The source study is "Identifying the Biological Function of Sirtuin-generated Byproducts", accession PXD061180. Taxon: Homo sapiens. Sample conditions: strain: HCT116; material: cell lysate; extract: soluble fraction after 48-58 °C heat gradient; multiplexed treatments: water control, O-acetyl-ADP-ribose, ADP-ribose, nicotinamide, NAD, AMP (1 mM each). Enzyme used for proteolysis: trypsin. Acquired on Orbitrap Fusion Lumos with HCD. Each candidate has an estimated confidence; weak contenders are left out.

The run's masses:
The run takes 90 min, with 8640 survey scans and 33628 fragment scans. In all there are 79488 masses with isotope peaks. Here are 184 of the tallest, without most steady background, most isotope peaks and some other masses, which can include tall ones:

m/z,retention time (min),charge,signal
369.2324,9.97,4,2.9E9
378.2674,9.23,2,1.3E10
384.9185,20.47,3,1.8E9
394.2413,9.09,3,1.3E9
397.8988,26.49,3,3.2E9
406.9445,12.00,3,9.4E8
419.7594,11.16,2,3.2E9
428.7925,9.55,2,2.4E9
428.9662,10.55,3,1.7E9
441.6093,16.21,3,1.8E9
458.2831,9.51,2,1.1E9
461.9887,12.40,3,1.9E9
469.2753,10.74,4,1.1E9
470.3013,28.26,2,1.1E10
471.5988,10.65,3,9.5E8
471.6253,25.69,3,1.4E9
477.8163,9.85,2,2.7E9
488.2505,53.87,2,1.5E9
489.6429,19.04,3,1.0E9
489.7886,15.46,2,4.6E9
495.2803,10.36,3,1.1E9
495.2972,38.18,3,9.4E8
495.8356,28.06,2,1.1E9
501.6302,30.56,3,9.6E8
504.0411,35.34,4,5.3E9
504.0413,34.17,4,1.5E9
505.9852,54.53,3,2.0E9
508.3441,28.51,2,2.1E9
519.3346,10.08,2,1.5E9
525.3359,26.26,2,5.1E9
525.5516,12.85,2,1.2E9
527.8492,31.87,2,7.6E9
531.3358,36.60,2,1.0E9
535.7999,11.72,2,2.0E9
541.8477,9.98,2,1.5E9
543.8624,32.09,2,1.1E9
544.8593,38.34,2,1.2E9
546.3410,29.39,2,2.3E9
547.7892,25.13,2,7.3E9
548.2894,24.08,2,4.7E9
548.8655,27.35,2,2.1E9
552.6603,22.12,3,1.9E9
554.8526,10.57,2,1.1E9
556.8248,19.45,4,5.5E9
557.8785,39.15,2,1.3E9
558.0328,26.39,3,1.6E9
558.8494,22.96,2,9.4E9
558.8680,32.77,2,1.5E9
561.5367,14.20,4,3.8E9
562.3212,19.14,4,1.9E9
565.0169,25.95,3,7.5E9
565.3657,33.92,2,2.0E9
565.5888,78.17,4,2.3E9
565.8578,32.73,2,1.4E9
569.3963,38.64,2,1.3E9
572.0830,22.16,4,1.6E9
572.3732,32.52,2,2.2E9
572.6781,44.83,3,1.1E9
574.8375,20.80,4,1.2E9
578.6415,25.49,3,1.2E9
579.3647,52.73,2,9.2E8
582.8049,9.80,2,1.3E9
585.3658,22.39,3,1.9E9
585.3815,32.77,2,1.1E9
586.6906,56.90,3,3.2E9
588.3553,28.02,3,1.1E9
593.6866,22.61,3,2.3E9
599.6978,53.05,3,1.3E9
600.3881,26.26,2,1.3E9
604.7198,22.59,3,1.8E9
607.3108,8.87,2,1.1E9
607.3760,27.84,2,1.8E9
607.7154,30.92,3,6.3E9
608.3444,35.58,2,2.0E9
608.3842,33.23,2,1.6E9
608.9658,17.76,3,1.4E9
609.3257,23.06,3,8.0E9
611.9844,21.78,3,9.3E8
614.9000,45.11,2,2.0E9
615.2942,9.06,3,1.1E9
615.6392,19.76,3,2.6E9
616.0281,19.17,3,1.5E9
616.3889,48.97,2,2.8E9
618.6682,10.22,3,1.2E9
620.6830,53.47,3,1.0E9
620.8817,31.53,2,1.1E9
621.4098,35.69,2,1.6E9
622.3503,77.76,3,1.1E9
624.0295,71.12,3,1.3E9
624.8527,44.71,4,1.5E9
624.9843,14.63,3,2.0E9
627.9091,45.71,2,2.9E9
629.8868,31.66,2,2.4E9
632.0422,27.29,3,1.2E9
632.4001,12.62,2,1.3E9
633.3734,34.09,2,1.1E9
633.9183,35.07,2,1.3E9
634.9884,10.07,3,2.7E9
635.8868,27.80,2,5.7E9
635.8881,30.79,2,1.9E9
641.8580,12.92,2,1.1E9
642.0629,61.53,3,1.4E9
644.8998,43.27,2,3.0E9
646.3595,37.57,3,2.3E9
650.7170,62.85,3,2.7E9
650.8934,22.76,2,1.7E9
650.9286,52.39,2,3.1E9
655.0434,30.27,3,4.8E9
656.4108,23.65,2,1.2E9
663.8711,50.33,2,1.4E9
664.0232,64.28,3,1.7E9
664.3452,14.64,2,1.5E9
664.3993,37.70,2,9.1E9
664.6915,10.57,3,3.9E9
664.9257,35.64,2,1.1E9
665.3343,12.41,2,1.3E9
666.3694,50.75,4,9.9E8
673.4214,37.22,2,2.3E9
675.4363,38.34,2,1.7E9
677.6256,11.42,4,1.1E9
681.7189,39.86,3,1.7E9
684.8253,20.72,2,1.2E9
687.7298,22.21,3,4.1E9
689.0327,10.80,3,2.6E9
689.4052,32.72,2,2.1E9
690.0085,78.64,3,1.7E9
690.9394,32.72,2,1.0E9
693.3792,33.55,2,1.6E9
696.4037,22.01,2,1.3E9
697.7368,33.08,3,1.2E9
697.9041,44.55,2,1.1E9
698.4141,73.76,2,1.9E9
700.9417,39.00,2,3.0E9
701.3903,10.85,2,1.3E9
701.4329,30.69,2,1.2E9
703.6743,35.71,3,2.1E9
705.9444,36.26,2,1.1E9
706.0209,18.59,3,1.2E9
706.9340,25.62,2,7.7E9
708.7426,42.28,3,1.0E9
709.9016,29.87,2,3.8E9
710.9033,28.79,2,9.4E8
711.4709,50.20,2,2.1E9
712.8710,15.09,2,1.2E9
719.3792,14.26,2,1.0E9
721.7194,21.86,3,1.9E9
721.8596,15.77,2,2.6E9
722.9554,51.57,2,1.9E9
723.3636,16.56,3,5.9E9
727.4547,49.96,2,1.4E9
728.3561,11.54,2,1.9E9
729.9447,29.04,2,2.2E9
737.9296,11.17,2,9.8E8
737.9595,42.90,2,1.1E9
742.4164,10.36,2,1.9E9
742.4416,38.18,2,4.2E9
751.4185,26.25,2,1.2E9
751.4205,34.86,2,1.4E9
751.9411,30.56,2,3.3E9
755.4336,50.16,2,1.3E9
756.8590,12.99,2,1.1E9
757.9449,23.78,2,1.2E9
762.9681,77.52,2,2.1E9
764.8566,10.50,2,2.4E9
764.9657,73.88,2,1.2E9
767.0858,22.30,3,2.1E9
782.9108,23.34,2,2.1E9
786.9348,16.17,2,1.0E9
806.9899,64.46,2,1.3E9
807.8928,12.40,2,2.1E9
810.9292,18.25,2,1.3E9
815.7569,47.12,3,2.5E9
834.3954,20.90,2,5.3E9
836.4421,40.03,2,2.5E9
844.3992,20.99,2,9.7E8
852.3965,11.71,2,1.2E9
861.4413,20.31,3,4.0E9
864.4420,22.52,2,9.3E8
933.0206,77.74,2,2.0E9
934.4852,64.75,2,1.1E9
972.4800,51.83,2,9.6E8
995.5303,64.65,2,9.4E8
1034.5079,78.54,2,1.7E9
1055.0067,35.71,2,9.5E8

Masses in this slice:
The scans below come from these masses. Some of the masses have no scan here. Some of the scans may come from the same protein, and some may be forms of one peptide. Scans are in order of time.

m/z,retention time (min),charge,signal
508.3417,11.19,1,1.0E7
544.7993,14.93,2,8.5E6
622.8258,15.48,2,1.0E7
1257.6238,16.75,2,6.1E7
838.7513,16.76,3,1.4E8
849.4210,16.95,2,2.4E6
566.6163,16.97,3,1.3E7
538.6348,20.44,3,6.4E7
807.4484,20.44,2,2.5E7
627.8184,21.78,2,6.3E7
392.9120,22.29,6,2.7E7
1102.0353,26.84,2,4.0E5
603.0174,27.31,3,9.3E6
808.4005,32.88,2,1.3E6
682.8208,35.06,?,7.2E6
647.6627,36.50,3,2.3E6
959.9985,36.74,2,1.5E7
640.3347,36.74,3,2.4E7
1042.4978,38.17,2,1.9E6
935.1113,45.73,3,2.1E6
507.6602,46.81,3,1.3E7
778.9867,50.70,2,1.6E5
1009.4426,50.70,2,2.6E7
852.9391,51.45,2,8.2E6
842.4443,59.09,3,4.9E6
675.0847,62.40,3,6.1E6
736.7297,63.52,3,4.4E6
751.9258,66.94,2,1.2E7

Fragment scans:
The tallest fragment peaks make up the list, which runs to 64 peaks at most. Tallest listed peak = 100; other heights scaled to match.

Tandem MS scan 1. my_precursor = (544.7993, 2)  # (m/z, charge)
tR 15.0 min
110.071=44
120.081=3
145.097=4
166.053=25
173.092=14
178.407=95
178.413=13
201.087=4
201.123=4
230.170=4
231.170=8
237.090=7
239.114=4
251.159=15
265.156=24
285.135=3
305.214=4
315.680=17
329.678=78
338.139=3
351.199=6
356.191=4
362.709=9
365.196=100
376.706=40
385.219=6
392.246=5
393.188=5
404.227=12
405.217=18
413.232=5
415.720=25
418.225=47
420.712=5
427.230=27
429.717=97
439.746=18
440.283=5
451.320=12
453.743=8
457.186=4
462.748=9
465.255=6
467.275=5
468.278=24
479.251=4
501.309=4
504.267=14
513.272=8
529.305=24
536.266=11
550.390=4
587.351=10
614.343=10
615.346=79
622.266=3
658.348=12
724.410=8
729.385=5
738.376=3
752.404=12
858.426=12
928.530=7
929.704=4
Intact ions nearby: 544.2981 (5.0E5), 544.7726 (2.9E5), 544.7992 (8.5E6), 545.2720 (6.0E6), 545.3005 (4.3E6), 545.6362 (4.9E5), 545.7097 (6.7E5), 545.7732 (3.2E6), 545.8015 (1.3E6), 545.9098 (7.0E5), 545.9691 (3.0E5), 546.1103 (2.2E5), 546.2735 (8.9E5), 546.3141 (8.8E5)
Leading candidate: [TMTpro]-SHEAEVL
Probability correct: 0.95
Source protein: Stathmin (STMN1, P16949)
Peak identities:
365.196 → b4 2+
429.717 → b5 2+
110.071 → imm. H
529.305 → b2
658.348 → b3
858.426 → b5
231.170 → y2
420.712 → b5-H2O 2+
392.246 → b1
729.385 → b4
305.214 → intact tag
501.309 → a2
479.251 → b6 2+
356.191 → b4-H2O 2+

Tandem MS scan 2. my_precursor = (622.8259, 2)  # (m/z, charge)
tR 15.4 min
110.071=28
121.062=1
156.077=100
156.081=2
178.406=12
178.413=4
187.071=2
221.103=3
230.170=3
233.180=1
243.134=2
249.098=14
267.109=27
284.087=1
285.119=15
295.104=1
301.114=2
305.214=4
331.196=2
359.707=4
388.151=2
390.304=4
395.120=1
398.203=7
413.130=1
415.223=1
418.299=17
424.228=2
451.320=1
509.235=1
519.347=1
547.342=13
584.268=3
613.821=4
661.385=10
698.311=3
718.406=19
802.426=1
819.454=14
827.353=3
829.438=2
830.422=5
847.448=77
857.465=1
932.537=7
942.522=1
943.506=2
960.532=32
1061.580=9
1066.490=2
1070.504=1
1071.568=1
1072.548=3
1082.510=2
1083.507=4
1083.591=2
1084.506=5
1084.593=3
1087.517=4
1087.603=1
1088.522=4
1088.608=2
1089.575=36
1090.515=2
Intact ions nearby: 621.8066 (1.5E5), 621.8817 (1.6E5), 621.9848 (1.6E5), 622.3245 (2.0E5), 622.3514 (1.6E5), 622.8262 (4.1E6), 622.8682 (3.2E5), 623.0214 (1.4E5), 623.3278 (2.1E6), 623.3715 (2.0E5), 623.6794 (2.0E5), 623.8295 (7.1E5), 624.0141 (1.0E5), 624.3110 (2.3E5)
Leading candidate: [TMTpro]-LENGELEH
Probability correct: 0.99
Source protein: Platelet-activating factor acetylhydrolase IB subunit alpha1 (PAFAH1B3, Q15102)
Peak identities:
156.077 → y1
847.448 → b5
1089.575 → b7
960.532 → b6
110.071 → imm. H
267.109 → y2-H2O
718.406 → b4
418.299 → b1
285.119 → y2
819.454 → a5
547.342 → b2
661.385 → b3
1061.580 → a7
932.537 → a6
398.203 → y3
830.422 → b5-NH3
613.821 → parent-H2O 2+
390.304 → a1
305.214 → intact tag
584.268 → y5
698.311 → y6
827.353 → y7
1072.548 → b7-NH3
943.506 → b6-NH3
243.134 → int(EL)
829.438 → b5-H2O
301.114 → int(ENG)
187.071 → int(GE)
942.522 → b6-H2O
519.347 → a2
1071.568 → b7-H2O
509.235 → y4-H2O

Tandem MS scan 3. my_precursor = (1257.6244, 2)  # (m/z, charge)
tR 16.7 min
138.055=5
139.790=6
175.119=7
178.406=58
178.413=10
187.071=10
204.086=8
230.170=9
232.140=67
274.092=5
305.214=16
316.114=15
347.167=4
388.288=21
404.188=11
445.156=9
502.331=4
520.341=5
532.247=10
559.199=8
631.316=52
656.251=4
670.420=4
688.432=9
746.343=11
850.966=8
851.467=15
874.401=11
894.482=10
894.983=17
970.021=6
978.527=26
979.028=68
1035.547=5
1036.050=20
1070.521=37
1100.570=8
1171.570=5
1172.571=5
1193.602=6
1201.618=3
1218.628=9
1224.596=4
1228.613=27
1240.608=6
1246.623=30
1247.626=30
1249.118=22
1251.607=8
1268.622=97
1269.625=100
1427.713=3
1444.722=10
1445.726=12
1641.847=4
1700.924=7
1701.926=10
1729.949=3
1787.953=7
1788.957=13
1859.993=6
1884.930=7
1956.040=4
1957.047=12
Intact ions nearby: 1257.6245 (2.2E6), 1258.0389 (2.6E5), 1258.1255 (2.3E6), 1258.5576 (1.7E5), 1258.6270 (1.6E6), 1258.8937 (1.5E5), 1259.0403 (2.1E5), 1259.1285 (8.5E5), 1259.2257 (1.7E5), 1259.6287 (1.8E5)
Leading candidate: [Acetyl]-SGEENPASK[TMTpro]PTPVQDVQGDGR
Probability correct: 0.99
Source protein: Platelet-activating factor acetylhydrolase IB subunit alpha1 (PAFAH1B3, Q15102)
Peak identities:
1269.625 → y12 iso1
1268.622 → y12
232.140 → y2
631.316 → y6
1070.521 → y10
1247.626 → b9 iso1
1246.623 → b9
1228.613 → b9-H2O
978.527 → y16 2+
1249.118 → parent-NH3 2+
894.983 → y14 2+ iso1
305.214 → intact tag
851.467 → y13 2+ iso1
316.114 → b3
1788.957 → y14 iso1
1445.726 → b11 iso1
404.188 → y4
874.401 → y8
746.343 → y7
1701.926 → y13 iso1
894.482 → y14 2+
187.071 → b2
1444.722 → b11
532.247 → y5
445.156 → b4
688.432 → int(PASK[TMTpro])
1218.628 → a9
850.966 → y13 2+
559.199 → b5
1787.953 → y14
175.119 → y1
1700.924 → y13
970.021 → y16-NH3 2+
1035.547 → y17 2+
1172.571 → y11 iso1
520.341 → int(SK[TMTpro])
1171.570 → y11
656.251 → b6
502.331 → int(SK[TMTpro]-H2O)
347.167 → y3
1956.040 → y16

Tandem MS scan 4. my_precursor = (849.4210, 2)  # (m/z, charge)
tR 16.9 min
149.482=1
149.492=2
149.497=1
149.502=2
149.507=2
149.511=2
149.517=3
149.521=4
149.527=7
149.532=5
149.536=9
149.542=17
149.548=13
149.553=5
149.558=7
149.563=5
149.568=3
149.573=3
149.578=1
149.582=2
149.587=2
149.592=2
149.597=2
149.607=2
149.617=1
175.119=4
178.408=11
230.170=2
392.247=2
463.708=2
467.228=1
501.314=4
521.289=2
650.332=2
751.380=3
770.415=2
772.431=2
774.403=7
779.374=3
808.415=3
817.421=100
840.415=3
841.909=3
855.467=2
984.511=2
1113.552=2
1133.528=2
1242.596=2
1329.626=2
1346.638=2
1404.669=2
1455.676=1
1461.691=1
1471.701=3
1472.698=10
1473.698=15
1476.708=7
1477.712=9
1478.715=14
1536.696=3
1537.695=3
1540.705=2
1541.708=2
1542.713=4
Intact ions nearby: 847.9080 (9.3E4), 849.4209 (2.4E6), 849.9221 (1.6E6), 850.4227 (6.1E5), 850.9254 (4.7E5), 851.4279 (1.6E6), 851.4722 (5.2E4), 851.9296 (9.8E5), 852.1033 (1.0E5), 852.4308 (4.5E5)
Leading candidate: [TMTpro]-SEEEM[Oxidation]AAEAAALR
Probability correct: 0.90
Source protein: Bis(5'-adenosyl)-triphosphatase (FHIT, P49789)
Peak identities:
817.421 → parent-CH4SO 2+
501.314 → y5
175.119 → y1
779.374 → b4
751.380 → a4
840.415 → parent-H2O 2+
855.467 → y9-CH4SO
984.511 → y10-CH4SO
1113.552 → y11-CH4SO
1242.596 → y12-CH4SO
392.247 → b1
772.431 → y8
521.289 → b2
1133.528 → b8-CH4SO
650.332 → b3
1346.638 → b11-CH4SO

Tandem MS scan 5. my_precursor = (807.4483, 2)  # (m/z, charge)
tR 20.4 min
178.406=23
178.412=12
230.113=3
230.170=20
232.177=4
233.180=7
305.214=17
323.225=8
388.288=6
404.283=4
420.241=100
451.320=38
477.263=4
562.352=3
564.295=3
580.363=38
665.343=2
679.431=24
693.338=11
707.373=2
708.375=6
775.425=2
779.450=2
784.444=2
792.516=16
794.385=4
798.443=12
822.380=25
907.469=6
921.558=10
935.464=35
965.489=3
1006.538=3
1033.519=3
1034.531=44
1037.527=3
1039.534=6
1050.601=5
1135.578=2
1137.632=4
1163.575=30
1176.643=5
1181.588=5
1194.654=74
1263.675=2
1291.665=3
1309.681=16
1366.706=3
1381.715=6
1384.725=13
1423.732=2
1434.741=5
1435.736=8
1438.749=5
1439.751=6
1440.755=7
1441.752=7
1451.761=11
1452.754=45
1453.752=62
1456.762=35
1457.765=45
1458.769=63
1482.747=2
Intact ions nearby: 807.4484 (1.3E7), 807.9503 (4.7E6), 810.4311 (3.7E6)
Leading candidate: [TMTpro]-N[Deamidated]GSEELVEK[TMTpro]
Probability correct: 0.99
Source protein: Integrin-linked kinase-associated serine/threonine phosphatase 2C (ILKAP, Q9H0C8)
Peak identities:
420.241 → b1
1194.654 → y8
1034.531 → b7
580.363 → y2
451.320 → y1
935.464 → b6
1163.575 → b8
822.380 → b5
679.431 → y3
305.214 → intact tag
792.516 → y4
798.443 → parent-H2O 2+
693.338 → b4
921.558 → y5
907.469 → a6
1050.601 → y6
1176.643 → y8-H2O
1137.632 → y7
477.263 → b2
794.385 → a5
562.352 → y2-H2O
1006.538 → a7
564.295 → b3
1135.578 → a8
665.343 → a4

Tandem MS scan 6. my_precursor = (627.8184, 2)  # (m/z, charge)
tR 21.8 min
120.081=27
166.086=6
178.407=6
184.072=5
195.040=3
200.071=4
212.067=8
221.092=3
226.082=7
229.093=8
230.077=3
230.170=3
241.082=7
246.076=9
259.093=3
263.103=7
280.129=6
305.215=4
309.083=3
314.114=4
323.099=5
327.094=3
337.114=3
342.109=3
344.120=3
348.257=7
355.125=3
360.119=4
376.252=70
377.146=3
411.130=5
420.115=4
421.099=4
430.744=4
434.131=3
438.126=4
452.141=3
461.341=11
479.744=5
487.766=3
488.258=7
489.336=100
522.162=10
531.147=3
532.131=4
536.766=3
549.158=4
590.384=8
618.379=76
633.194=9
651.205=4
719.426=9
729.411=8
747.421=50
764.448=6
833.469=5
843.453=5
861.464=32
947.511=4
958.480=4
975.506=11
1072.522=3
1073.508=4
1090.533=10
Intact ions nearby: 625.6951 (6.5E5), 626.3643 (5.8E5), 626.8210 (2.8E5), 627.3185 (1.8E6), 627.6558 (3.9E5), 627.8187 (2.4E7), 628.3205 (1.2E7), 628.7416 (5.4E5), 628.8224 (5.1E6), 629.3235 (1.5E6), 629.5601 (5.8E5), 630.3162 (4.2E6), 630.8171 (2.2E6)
Leading candidate: [TMTpro]-ALEENNNF
Probability correct: 0.50
Other candidates: [TMTpro]-AIEENNNF 0.50
These differ only by I and L, which have the same mass.
Source protein: Stathmin (STMN1, P16949) (or a close relative)
Peak identities for the leading candidate:
489.336 → b2
618.379 → b3
376.252 → b1
747.421 → b4
861.464 → b5
120.081 → imm. F
975.506 → b6
461.341 → a2
719.426 → a4
229.093 → int(NN)
590.384 → a3
729.411 → b4-H2O
241.082 → int(EE-H2O)
263.103 → y2-NH3
348.257 → a1
166.086 → y1
280.129 → y2
843.453 → b5-H2O
833.469 → a5
958.480 → b6-NH3
305.215 → intact tag
947.511 → a6
377.146 → y3-NH3
259.093 → int(EE)
1072.522 → b7-NH3

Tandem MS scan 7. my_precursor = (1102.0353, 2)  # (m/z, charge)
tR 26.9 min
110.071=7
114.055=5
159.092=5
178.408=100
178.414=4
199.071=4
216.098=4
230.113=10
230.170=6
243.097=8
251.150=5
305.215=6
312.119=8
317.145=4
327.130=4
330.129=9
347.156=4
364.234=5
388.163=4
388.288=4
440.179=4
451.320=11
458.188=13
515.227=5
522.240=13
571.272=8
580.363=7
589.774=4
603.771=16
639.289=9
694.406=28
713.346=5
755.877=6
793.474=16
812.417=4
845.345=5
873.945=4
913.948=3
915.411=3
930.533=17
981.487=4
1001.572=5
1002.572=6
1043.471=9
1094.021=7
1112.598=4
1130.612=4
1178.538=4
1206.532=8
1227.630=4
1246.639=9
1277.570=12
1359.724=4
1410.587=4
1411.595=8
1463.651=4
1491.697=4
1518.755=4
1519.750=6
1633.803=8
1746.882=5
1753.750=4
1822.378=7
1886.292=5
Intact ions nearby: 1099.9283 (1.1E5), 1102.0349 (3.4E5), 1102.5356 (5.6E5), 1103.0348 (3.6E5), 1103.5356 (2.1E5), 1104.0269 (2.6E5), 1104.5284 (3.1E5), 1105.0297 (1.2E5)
Leading candidate: [Acetyl]-AESQLNC[Carbamidomethyl]LDEAHVNEK[TMTpro]
Probability correct: 0.99
Source protein: Protein FAM83F (FAM83F, Q8NEG4)
Peak identities:
694.406 → y3
930.533 → y5
793.474 → y4
458.188 → b4
451.320 → y1
330.129 → b3
571.272 → b5
312.119 → b3-H2O
243.097 → b2
110.071 → imm. H
580.363 → y2
1002.572 → y6 iso1
305.215 → intact tag
1519.750 → y10 iso1
845.345 → b7
1001.572 → y6
114.055 → b1
440.179 → b4-H2O
1112.598 → y7-H2O
1130.612 → y7
388.163 → int(LNC[Carbamidomethyl])
1227.630 → y8-H2O
1518.755 → y10
1410.587 → b12

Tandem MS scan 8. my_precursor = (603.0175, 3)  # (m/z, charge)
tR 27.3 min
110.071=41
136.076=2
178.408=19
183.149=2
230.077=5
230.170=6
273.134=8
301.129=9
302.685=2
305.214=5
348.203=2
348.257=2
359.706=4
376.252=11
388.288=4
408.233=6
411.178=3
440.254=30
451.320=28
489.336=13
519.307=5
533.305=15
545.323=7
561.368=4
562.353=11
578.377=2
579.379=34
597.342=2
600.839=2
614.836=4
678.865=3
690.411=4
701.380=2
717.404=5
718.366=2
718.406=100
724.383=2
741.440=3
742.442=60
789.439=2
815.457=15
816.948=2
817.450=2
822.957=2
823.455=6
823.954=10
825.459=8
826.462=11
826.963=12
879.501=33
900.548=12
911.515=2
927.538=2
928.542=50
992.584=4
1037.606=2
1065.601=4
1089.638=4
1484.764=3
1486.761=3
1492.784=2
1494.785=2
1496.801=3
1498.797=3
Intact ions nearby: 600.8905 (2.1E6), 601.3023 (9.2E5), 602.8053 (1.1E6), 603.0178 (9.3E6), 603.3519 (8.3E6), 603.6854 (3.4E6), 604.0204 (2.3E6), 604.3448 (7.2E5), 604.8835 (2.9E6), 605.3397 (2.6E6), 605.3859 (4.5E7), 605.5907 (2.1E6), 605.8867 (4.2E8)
Leading candidate: [TMTpro]-AIDNPLHYQK[TMTpro]
Probability correct: 0.99
Source protein: CCR4-NOT transcription complex subunit 1 (CNOT1, A5YKK6)
Peak identities:
718.406 → b4
742.442 → y3
928.542 → b6
110.071 → imm. H
579.379 → y2
879.501 → y4
440.254 → y4 2+
451.320 → y1
533.305 → b7 2+
815.457 → b5
489.336 → b2
900.548 → a6
376.252 → b1
562.353 → y2-NH3
301.129 → int(HY)
273.134 → int(HY-CO)
545.323 → y6 2+
305.214 → intact tag
230.077 → int(DN)
1089.638 → y6
1065.601 → b7
992.584 → y5
561.368 → y2-H2O
690.411 → a4
614.836 → b8 2+
678.865 → b9 2+
597.342 → parent-NH3 3+
1037.606 → a7
911.515 → b6-NH3
701.380 → b4-NH3
136.076 → imm. Y
348.257 → a1
348.203 → int(PLH)

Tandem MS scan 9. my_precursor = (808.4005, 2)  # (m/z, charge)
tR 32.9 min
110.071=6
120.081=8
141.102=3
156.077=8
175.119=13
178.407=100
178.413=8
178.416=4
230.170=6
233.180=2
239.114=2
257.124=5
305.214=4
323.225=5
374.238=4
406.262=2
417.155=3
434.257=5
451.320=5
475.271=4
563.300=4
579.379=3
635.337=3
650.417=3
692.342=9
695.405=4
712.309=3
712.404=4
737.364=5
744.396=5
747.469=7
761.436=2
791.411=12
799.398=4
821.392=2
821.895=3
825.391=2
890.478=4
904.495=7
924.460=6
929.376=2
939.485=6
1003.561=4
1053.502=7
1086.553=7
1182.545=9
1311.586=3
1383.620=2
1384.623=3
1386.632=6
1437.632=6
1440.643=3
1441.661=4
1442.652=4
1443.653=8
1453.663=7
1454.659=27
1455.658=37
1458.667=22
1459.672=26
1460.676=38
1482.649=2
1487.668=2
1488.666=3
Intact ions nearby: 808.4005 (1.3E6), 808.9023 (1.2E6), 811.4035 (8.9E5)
Leading candidate: [TMTpro]-EEEVITC[Carbamidomethyl]FER
Probability correct: 0.99
Source protein: Tetratricopeptide repeat protein 7A (TTC7A, Q9ULT0)
Peak identities:
175.119 → y1
791.411 → b4
1182.545 → y9
692.342 → b3
120.081 → imm. F
1053.502 → y8
904.495 → b5
924.460 → y7
434.257 → b1
563.300 → b2
799.398 → parent-H2O 2+
305.214 → intact tag
712.309 → y5
825.391 → y6
406.262 → a1

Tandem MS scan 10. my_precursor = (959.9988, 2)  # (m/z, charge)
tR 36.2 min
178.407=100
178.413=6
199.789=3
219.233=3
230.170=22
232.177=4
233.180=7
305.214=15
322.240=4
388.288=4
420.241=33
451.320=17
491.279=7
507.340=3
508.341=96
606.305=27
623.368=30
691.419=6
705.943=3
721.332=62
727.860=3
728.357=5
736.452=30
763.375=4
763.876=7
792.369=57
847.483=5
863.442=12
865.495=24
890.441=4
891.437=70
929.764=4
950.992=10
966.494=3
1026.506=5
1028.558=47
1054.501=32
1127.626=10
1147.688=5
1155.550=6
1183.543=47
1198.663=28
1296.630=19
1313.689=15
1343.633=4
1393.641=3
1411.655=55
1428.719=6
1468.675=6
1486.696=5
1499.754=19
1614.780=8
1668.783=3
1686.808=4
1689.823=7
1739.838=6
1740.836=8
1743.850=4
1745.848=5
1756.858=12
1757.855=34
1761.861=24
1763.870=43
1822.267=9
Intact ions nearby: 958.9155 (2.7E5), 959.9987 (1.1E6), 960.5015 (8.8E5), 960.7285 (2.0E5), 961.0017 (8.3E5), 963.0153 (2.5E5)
Leading candidate: [TMTpro]-DADDAVYELDGK[TMTpro]
Probability correct: 0.99
Source protein: Serine/arginine-rich splicing factor 5 (SRSF5, Q13243)
Peak identities:
508.341 → y2
891.437 → b6
721.332 → b4
792.369 → b5
1411.655 → b10
1183.543 → b8
1028.558 → y6
420.241 → b1
1054.501 → b7
736.452 → y4
623.368 → y3
1198.663 → y8
606.305 → b3
865.495 → y5
1499.754 → y11
1296.630 → b9
451.320 → y1
305.214 → intact tag
1313.689 → y9
863.442 → a6
950.992 → parent-H2O 2+
1127.626 → y7
491.279 → b2
1428.719 → y10
1468.675 → b11
1155.550 → a8
847.483 → y5-H2O
1026.506 → a7
1393.641 → b10-H2O

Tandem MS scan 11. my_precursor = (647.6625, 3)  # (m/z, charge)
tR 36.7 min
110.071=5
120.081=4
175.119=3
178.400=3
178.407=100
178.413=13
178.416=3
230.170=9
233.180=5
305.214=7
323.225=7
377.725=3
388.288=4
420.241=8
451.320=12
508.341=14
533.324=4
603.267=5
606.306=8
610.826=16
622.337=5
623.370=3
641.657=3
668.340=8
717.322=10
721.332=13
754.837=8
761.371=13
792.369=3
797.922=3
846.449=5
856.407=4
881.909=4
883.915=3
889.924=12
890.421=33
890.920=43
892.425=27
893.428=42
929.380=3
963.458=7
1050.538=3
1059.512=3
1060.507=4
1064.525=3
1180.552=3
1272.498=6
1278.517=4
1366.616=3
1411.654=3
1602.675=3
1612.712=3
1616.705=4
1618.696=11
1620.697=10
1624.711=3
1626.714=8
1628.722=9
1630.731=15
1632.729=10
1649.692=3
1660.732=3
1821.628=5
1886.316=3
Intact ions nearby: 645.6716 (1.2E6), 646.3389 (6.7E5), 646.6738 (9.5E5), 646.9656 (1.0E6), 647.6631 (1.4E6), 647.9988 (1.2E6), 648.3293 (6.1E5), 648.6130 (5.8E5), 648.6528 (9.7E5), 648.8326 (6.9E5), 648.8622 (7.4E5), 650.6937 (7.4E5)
Compared with scan 10, this peptide measures about 21.98 Da heavier. The peaks in common include that scan's b1, b3, b4, b5, y1, y2 and y3. Shifted by that mass: that scan's y6 to 1050.538.
Leading candidate: [TMTpro]-DADDAVYELDGK[TMTpro] with a sodium ion in place of a proton (+21.982 Da) (unlocalised)
Probability correct: 0.90
Source protein: Serine/arginine-rich splicing factor 5 (SRSF5, Q13243)
Peak identities:
610.826 → y8 2+
508.341 → y2
721.332 → b4
761.371 → y11 2+
451.320 → y1
420.241 → b1
668.340 → y9 2+
606.306 → b3
305.214 → intact tag
1050.538 → y6
641.657 → parent-H2O 3+
623.370 → y3
792.369 → b5

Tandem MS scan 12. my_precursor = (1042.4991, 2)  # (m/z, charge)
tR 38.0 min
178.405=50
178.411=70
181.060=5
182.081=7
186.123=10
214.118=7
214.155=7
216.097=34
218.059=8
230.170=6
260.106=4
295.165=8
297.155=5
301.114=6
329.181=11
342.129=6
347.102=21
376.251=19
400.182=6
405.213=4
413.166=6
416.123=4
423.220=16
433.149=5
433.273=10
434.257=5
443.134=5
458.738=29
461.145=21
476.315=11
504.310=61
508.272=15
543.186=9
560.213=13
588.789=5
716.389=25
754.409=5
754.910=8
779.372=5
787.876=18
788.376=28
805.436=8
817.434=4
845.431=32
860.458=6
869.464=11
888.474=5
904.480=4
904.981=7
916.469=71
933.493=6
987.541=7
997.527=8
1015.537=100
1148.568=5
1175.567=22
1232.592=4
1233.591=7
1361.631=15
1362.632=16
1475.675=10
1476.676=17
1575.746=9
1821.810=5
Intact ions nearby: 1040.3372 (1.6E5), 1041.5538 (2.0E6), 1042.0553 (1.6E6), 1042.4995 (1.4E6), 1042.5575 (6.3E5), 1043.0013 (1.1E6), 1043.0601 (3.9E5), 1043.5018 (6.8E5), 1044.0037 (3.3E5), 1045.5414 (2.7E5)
Leading candidate: [TMTpro]-AGAPDEAVC[Carbamidomethyl]GENVSQIY
Probability correct: 0.99
Source protein: Tubulin-specific chaperone D (TBCD, Q9BTW9)
Peak identities:
1015.537 → b8
916.469 → b7
504.310 → b3
216.097 → int(SQ)
845.431 → b6
716.389 → b5
1175.567 → b9
347.102 → int(C[Carbamidomethyl]GE)
461.145 → int(C[Carbamidomethyl]GEN)
376.251 → b1
1476.676 → b12 iso1
1362.632 → b11 iso1
423.220 → y3
1361.631 → b11
329.181 → int(SQI)
476.315 → a3
433.273 → b2
1475.675 → b12
186.123 → int(NV-CO)
295.165 → y2
997.527 → b8-H2O
218.059 → int(C[Carbamidomethyl]G)
987.541 → a8
214.118 → int(NV)
182.081 → y1
342.129 → int(PDE)
413.166 → int(APDE)
400.182 → int(GENV)
301.114 → int(GEN)
888.474 → a7
405.213 → y3-H2O
260.106 → int(VC[Carbamidomethyl])
817.434 → a6
1232.592 → b10

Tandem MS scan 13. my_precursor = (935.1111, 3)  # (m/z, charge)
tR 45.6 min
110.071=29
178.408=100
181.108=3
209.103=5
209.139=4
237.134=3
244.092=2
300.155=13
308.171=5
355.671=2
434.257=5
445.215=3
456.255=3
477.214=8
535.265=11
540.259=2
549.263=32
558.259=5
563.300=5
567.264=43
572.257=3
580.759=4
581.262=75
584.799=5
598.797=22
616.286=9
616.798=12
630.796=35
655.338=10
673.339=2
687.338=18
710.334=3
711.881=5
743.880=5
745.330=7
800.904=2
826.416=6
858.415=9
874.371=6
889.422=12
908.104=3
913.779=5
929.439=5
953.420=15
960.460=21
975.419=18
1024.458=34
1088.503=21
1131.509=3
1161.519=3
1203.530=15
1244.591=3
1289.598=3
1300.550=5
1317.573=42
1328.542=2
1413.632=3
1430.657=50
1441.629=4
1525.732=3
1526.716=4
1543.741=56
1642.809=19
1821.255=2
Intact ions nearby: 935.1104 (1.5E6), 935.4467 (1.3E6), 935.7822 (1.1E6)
Leading candidate: [TMTpro]-EEM[Oxidation]QDAHVILNDITEEC[Carbamidomethyl]RPPS
Probability correct: 0.99
Source protein: Integrin-linked kinase-associated serine/threonine phosphatase 2C (ILKAP, Q9H0C8)
Peak identities:
581.262 → b7 2+
1543.741 → y13
1430.657 → y12
1317.573 → y11
630.796 → b8 2+
1024.458 → b6
110.071 → imm. H
960.460 → b6-CH4SO
1088.503 → y9
1642.809 → y14
975.419 → y8
687.338 → b9 2+
1203.530 → y10
953.420 → b5
300.155 → y3
889.422 → b5-CH4SO
616.286 → y5
858.415 → b12 2+
745.330 → y6
874.371 → y7
308.171 → int(AHV)
434.257 → b1
209.103 → int(AH)
743.880 → b10 2+
563.300 → b2
913.779 → parent-CH4SO 3+
929.439 → parent-NH3 3+
1300.550 → y11-NH3
1526.716 → y13-NH3
209.139 → int(HV-CO)
237.134 → int(HV)
572.257 → b7-H2O 2+
710.334 → b3
456.255 → y4
1161.519 → b7
1413.632 → y12-NH3
181.108 → int(AH-CO)
1525.732 → y13-H2O
244.092 → int(QD)
800.904 → b11 2+

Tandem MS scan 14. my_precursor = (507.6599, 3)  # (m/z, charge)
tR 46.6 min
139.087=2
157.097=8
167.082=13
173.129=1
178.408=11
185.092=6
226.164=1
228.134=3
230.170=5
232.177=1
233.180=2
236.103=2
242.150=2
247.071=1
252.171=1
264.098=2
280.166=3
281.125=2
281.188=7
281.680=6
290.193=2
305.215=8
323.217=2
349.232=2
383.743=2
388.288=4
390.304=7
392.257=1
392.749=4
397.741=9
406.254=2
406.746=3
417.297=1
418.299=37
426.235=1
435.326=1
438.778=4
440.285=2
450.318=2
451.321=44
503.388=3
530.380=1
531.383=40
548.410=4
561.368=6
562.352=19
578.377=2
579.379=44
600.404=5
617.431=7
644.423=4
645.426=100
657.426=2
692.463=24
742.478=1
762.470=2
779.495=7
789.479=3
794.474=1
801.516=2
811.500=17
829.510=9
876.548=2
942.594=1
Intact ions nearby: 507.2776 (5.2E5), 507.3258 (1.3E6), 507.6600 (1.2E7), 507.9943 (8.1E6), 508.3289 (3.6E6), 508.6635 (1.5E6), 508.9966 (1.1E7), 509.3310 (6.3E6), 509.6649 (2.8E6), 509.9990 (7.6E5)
Leading candidate: [TMTpro]-LLNPSLQK[TMTpro]
Probability correct: 0.99
Source protein: Exportin-5 (XPO5, Q9HAV4)
Peak identities:
645.426 → b3
579.379 → y2
451.321 → y1
531.383 → b2
418.299 → b1
692.463 → y3
562.352 → y2-NH3
811.500 → b5-H2O
167.082 → int(PS-H2O)
829.510 → b5
305.215 → intact tag
157.097 → int(PS-CO)
617.431 → a3
390.304 → a1
779.495 → y4
281.680 → y2-NH3 2+
561.368 → y2-H2O
185.092 → int(PS)
438.778 → y5 2+
228.134 → int(LN)
503.388 → a2
801.516 → a5
290.193 → y2 2+
242.150 → int(LQ)
762.470 → y4-NH3
876.548 → y5
226.164 → y1 2+
942.594 → b6
426.235 → int(PSLQ)
742.478 → b4

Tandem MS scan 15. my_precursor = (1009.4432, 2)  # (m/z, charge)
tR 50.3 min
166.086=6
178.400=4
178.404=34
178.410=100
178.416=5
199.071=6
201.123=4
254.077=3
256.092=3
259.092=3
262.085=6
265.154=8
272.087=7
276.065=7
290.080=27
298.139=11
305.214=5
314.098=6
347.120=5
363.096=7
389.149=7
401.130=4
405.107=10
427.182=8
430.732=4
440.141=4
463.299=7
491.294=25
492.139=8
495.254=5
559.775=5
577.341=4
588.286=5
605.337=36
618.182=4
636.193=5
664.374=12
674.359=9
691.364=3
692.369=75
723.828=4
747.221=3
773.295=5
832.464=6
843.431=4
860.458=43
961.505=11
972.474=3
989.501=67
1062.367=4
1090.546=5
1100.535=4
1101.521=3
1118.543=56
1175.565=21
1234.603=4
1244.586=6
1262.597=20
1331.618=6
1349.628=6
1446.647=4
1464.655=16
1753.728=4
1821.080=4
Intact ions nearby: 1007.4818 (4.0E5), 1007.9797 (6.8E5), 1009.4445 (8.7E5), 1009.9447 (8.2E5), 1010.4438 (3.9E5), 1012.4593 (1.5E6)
Leading candidate: not identified

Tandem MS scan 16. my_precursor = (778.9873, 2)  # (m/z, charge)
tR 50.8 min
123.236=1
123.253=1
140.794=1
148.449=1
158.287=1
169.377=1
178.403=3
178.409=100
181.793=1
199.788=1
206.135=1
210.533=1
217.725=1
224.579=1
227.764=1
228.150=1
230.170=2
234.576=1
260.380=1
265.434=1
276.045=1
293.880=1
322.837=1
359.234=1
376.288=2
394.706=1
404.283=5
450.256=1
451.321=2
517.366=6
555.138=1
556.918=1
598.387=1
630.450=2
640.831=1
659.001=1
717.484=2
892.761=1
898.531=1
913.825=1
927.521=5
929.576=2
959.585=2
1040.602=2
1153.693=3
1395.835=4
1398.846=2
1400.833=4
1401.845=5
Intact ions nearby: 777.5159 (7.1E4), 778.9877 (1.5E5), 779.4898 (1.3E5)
Leading candidate: [TMTpro]-VLISNQFK[TMTpro]
Probability correct: 0.99
Source protein: Exportin-5 (XPO5, Q9HAV4)
Peak identities:
517.366 → b2
404.283 → b1
927.521 → y5
1153.693 → y7
959.585 → b6
451.321 → y1
630.450 → b3
1040.602 → y6
376.288 → a1
717.484 → b4
598.387 → y2

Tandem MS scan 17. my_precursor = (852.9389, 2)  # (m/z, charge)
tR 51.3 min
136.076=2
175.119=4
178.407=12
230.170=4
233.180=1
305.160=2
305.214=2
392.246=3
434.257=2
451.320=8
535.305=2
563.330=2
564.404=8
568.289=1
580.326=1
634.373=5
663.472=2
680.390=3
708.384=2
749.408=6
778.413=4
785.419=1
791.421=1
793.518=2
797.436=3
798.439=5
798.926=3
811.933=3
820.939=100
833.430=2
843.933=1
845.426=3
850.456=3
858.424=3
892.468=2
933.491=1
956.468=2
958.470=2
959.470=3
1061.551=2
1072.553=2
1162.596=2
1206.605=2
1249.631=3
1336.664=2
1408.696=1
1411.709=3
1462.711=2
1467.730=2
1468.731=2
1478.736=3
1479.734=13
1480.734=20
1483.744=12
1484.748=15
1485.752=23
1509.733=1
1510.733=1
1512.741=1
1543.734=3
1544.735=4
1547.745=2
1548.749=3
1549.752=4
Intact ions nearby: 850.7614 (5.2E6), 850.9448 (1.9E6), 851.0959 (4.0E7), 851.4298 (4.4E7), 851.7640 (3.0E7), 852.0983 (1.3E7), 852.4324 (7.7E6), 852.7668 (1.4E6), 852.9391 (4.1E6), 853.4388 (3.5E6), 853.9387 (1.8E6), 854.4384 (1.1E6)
Leading candidate: [TMTpro]-SSTQM[Oxidation]TWGALFR
Probability correct: 0.90
Source protein: Exportin-5 (XPO5, Q9HAV4)
Peak identities:
820.939 → parent-CH4SO 2+
749.408 → y6
175.119 → y1
1249.631 → y11-CH4SO
392.246 → b1
680.390 → a4
850.456 → y7
1206.605 → b9-CH4SO
305.214 → intact tag
708.384 → b4
956.468 → b6
1162.596 → y10-CH4SO
892.468 → b6-CH4SO
305.160 → y2-NH3
563.330 → y5
833.430 → y7-NH3
1061.551 → y9-CH4SO
933.491 → y8-CH4SO
791.421 → b5-CH4SO
843.933 → parent-H2O 2+
580.326 → b3
1512.741 → b11-H2O

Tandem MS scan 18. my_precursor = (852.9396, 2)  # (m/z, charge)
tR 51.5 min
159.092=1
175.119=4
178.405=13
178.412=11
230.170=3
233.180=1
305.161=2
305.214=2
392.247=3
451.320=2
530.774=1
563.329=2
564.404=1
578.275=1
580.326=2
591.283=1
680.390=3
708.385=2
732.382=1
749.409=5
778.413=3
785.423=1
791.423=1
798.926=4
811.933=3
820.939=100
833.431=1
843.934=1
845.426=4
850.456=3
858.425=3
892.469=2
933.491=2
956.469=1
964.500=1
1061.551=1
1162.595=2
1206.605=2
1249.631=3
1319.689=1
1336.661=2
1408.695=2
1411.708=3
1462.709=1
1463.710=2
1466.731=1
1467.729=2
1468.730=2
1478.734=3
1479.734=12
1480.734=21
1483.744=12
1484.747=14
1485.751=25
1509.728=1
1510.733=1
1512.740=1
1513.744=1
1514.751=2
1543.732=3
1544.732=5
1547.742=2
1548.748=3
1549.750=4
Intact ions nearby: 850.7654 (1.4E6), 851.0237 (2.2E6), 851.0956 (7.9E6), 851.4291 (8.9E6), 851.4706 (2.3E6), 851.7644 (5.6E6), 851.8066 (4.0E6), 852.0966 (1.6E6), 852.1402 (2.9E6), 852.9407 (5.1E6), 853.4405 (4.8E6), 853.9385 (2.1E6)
The same precursor as scan 17 and at about the same time. The peaks in common include scan 17's b1, b3, b4, b6, y1, y5, y6 and y7.
Leading candidate: [TMTpro]-SSTQM[Oxidation]TWGALFR
Probability correct: 0.90
Source protein: Exportin-5 (XPO5, Q9HAV4)
Peak identities:
820.939 → parent-CH4SO 2+
749.409 → y6
175.119 → y1
1249.631 → y11-CH4SO
680.390 → a4
392.247 → b1
850.456 → y7
708.385 → b4
305.214 → intact tag
933.491 → y8-CH4SO
580.326 → b3
1162.595 → y10-CH4SO
563.329 → y5
305.161 → y2-NH3
1206.605 → b9-CH4SO
1514.751 → b11-NH3 iso1
892.469 → b6-CH4SO
1319.689 → b10-CH4SO
732.382 → y6-NH3
791.423 → b5-CH4SO
833.431 → y7-NH3
1513.744 → b11-NH3
956.469 → b6
159.092 → imm. W
843.934 → parent-H2O 2+
1061.551 → y9-CH4SO
1512.740 → b11-H2O

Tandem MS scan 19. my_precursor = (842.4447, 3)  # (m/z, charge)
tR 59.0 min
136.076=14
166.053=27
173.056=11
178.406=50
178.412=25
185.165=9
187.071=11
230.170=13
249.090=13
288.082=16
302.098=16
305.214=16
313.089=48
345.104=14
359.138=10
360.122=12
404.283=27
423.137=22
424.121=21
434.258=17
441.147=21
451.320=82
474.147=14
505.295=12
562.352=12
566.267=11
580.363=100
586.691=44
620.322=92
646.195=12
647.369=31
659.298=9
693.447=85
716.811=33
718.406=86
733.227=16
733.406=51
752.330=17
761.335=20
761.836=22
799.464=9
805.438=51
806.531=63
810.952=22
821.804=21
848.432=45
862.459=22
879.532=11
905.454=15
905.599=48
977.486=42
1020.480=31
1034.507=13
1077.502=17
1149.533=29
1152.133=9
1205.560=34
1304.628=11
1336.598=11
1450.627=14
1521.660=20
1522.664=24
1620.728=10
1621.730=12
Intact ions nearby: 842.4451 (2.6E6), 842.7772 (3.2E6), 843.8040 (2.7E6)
Leading candidate: [TMTpro]-VNEASGDGDGEDAVVILEK[TMTpro]
Probability correct: 0.99
Source protein: m7GpppX diphosphatase (DCPS, Q96C86)
Peak identities:
580.363 → y2
718.406 → b4
693.447 → y3
451.320 → y1
806.531 → y4
805.438 → b5
905.599 → y5
977.486 → b7
647.369 → b3
1149.533 → b9
404.283 → b1
1522.664 → b13 iso1
862.459 → b6
1521.660 → b13
288.082 → int(DGD)
302.098 → int(DGE)
305.214 → intact tag
1450.627 → b12
345.104 → int(GDGD)
1034.507 → b8
1621.730 → b14 iso1
562.352 → y2-H2O
187.071 → int(GE)
173.056 → int(GD)
1620.728 → b14

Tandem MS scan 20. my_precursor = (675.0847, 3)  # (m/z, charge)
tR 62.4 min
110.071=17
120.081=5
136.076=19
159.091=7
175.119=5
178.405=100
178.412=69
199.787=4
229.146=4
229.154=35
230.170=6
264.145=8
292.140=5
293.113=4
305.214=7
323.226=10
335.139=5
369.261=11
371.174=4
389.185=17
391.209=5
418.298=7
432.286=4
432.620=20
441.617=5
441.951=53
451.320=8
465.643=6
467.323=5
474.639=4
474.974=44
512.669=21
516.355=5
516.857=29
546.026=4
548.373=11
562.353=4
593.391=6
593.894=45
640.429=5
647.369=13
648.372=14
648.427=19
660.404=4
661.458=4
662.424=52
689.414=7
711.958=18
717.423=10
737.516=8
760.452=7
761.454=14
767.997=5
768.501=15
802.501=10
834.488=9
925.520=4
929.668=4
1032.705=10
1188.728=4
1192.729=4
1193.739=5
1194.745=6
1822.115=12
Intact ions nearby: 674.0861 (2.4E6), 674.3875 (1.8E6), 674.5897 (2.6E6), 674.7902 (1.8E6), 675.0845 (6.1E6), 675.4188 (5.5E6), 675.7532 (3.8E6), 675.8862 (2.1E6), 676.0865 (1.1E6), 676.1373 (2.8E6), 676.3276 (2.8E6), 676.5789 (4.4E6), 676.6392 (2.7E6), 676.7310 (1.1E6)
Leading candidate: [TMTpro]-K[TMTpro]PVVPGHVLVC[Carbamidomethyl]PL
Probability correct: 0.99
Source protein: Bis(5'-adenosyl)-triphosphatase (FHIT, P49789)
Peak identities:
662.424 → b7 2+
593.894 → b6 2+
229.154 → y2
516.857 → b4 2+
711.958 → b8 2+
110.071 → imm. H
389.185 → y3
768.501 → b9 2+
369.261 → b1 2+
1032.705 → b4
737.516 → b1
305.214 → intact tag
391.209 → int(VPGH)
467.323 → b3 2+
292.140 → int(PGH)
371.174 → y3-H2O

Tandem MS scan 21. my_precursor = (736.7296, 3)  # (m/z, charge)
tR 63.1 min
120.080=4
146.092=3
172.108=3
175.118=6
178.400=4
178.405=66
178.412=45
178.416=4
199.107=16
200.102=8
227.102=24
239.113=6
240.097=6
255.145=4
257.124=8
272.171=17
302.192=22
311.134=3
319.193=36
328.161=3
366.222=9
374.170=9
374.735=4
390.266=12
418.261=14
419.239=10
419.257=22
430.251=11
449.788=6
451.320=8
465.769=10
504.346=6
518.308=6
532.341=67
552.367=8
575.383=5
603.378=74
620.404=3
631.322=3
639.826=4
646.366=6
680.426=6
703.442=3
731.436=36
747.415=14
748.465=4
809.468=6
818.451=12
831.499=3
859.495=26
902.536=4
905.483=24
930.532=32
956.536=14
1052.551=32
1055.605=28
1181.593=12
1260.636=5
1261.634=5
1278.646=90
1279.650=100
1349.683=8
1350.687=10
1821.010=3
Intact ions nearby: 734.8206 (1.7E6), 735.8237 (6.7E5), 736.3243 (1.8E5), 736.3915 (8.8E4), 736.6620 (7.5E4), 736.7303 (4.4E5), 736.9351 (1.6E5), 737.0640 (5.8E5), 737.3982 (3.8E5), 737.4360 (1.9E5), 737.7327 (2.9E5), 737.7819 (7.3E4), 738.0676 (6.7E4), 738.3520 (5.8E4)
Leading candidate: [TMTpro]-NLAQQAPEFSATQVFPR
Probability correct: 0.99
Source protein: Tubulin-specific chaperone D (TBCD, Q9BTW9)
Peak identities:
1279.650 → y11 iso1
1278.646 → y11
603.378 → b3
532.341 → b2
731.436 → b4
930.532 → b6
1052.551 → y9
859.495 → b5
227.102 → int(PE)
905.483 → y8
419.257 → b1
272.171 → y2
199.107 → int(PE-CO)
747.415 → y6
1181.593 → y10
818.451 → y7
419.239 → y3
1350.687 → y12 iso1
374.170 → int(PEF)
257.124 → int(QQ)
1349.683 → y12
200.102 → int(AQ)
175.118 → y1
646.366 → y5
518.308 → y4
504.346 → a2
575.383 → a3
1261.634 → y11-H2O iso1
1260.636 → y11-H2O
639.826 → y11 2+
902.536 → a6
120.080 → imm. F
255.145 → y2-NH3
703.442 → a4
328.161 → int(AQQ)
831.499 → a5
172.108 → int(AQ-CO)

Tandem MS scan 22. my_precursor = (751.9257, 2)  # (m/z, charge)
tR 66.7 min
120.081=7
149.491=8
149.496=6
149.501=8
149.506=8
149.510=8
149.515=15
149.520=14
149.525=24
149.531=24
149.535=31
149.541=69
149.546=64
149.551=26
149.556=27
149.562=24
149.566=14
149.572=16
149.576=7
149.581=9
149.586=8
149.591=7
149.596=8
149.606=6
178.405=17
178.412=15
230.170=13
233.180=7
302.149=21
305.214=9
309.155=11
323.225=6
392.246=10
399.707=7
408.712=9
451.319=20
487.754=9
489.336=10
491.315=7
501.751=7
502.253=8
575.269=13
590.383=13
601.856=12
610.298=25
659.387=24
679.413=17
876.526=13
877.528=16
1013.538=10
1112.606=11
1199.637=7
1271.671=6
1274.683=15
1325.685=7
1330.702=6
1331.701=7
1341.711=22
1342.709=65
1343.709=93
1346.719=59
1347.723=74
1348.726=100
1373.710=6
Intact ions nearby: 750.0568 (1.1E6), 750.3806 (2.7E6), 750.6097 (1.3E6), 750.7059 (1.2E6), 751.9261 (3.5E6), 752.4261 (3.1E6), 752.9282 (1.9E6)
Leading candidate: [TMTpro]-SVVFRPPNPW
Probability correct: 0.45
Other candidates: anything else 0.55
Source protein: CCR4-NOT transcription complex subunit 1 (CNOT1, A5YKK6), if the peptide is right
Peak identities:
610.298 → y5
302.149 → y2
876.526 → b5-NH3
590.383 → b3
392.246 → b1
305.214 → intact tag
120.081 → imm. F
491.315 → b2

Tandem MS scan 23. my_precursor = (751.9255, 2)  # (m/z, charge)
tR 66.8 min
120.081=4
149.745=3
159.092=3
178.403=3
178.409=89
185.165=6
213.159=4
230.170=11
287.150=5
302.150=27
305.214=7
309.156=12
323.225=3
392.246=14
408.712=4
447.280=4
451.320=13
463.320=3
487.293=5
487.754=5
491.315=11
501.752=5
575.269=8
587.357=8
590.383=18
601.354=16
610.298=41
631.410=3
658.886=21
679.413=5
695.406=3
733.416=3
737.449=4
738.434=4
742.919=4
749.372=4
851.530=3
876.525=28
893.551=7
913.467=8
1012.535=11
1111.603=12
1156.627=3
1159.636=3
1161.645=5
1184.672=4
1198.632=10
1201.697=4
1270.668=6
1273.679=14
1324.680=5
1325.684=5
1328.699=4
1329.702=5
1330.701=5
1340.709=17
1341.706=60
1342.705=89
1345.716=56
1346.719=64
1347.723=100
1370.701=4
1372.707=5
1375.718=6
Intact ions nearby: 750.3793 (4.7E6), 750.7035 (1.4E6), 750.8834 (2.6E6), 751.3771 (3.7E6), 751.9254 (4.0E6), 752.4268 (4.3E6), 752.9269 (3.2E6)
Leading candidate: [TMTpro]-SVVFRPPNPW
Probability correct: 0.99
Source protein: CCR4-NOT transcription complex subunit 1 (CNOT1, A5YKK6)
Peak identities:
610.298 → y5
876.525 → b5-NH3
302.150 → y2
590.383 → b3
601.354 → b8 2+
392.246 → b1
309.156 → int(PPN)
1111.603 → y9
491.315 → b2
1012.535 → y8
913.467 → y7
305.214 → intact tag
893.551 → b5
487.293 → b6-NH3 2+
447.280 → b5 2+
1201.697 → b8
737.449 → b4
742.919 → parent-H2O 2+
749.372 → y6-NH3
1184.672 → b8-NH3
120.081 → imm. F
463.320 → a2
159.092 → imm. W

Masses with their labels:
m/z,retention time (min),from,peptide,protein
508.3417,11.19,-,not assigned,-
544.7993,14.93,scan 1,[TMTpro]-SHEAEVL,STMN1
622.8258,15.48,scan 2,[TMTpro]-LENGELEH,PAFAH1B3
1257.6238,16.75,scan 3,[Acetyl]-SGEENPASK[TMTpro]PTPVQDVQGDGR,PAFAH1B3
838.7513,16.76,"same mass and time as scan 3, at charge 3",[Acetyl]-SGEENPASK[TMTpro]PTPVQDVQGDGR,PAFAH1B3
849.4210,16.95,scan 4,[TMTpro]-SEEEM[Oxidation]AAEAAALR,FHIT
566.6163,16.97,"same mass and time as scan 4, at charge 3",[TMTpro]-SEEEM[Oxidation]AAEAAALR,FHIT
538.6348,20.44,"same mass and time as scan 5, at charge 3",[TMTpro]-N[Deamidated]GSEELVEK[TMTpro],ILKAP
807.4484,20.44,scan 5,[TMTpro]-N[Deamidated]GSEELVEK[TMTpro],ILKAP
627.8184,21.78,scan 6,[TMTpro]-ALEENNNF (I or L uncertain),STMN1 (or a close relative)
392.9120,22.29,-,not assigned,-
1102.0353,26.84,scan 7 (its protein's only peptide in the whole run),[Acetyl]-AESQLNC[Carbamidomethyl]LDEAHVNEK[TMTpro],FAM83F (rests on one peptide)
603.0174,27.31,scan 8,[TMTpro]-AIDNPLHYQK[TMTpro],CNOT1
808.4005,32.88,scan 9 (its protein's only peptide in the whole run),[TMTpro]-EEEVITC[Carbamidomethyl]FER,TTC7A (rests on one peptide)
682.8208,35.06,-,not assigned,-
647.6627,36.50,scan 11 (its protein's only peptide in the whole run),"[TMTpro]-DADDAVYELDGK[TMTpro], carrying a sodium ion in place of a proton (+21.982 Da) at an undetermined site",SRSF5 (rests on one peptide)
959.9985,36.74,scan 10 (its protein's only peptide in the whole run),[TMTpro]-DADDAVYELDGK[TMTpro],SRSF5 (rests on one peptide)
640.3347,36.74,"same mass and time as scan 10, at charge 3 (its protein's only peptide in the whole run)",[TMTpro]-DADDAVYELDGK[TMTpro],SRSF5 (rests on one peptide)
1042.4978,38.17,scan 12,[TMTpro]-AGAPDEAVC[Carbamidomethyl]GENVSQIY,TBCD
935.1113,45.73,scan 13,[TMTpro]-EEM[Oxidation]QDAHVILNDITEEC[Carbamidomethyl]RPPS,ILKAP
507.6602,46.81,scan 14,[TMTpro]-LLNPSLQK[TMTpro],XPO5
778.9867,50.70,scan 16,[TMTpro]-VLISNQFK[TMTpro],XPO5
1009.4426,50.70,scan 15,not assigned,-
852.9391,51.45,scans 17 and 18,[TMTpro]-SSTQM[Oxidation]TWGALFR,XPO5
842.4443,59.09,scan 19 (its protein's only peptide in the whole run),[TMTpro]-VNEASGDGDGEDAVVILEK[TMTpro],DCPS (rests on one peptide)
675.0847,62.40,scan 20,[TMTpro]-K[TMTpro]PVVPGHVLVC[Carbamidomethyl]PL,FHIT
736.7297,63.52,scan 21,[TMTpro]-NLAQQAPEFSATQVFPR,TBCD
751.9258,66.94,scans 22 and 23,[TMTpro]-SVVFRPPNPW,CNOT1

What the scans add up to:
- Scans 1 and 6: 2 peptides of Stathmin (STMN1, P16949). These scans cover residues 63-69 and 86-93 of its 149 residues. 1 of the peptides could also come from a close relative.
- Scans 2 and 3: 2 peptides of Platelet-activating factor acetylhydrolase IB subunit alpha1 (PAFAH1B3, Q15102). These scans cover residues 2-22 and 84-91 of its 231 residues.
- Scans 4 and 20: 2 peptides of Bis(5'-adenosyl)-triphosphatase (FHIT, P49789). These scans cover residues 29-41 and 131-143 of its 147 residues.
- Scans 5 and 13: 2 peptides of Integrin-linked kinase-associated serine/threonine phosphatase 2C (ILKAP, Q9H0C8). These scans cover residues 87-95 and 119-139 of its 392 residues.
- Scans 8 and 23: 2 peptides of CCR4-NOT transcription complex subunit 1 (CNOT1, A5YKK6). These scans cover residues 94-103 and 1249-1258 of its 2376 residues. Scan 22 may belong here too.
- Scans 12 and 21: 2 peptides of Tubulin-specific chaperone D (TBCD, Q9BTW9). These scans cover residues 589-605 and 833-849 of its 1192 residues.
- Scans 14, 16, 17 and 18: 3 peptides of Exportin-5 (XPO5, Q9HAV4). These scans cover residues 369-380, 653-660 and 1133-1140 of its 1204 residues.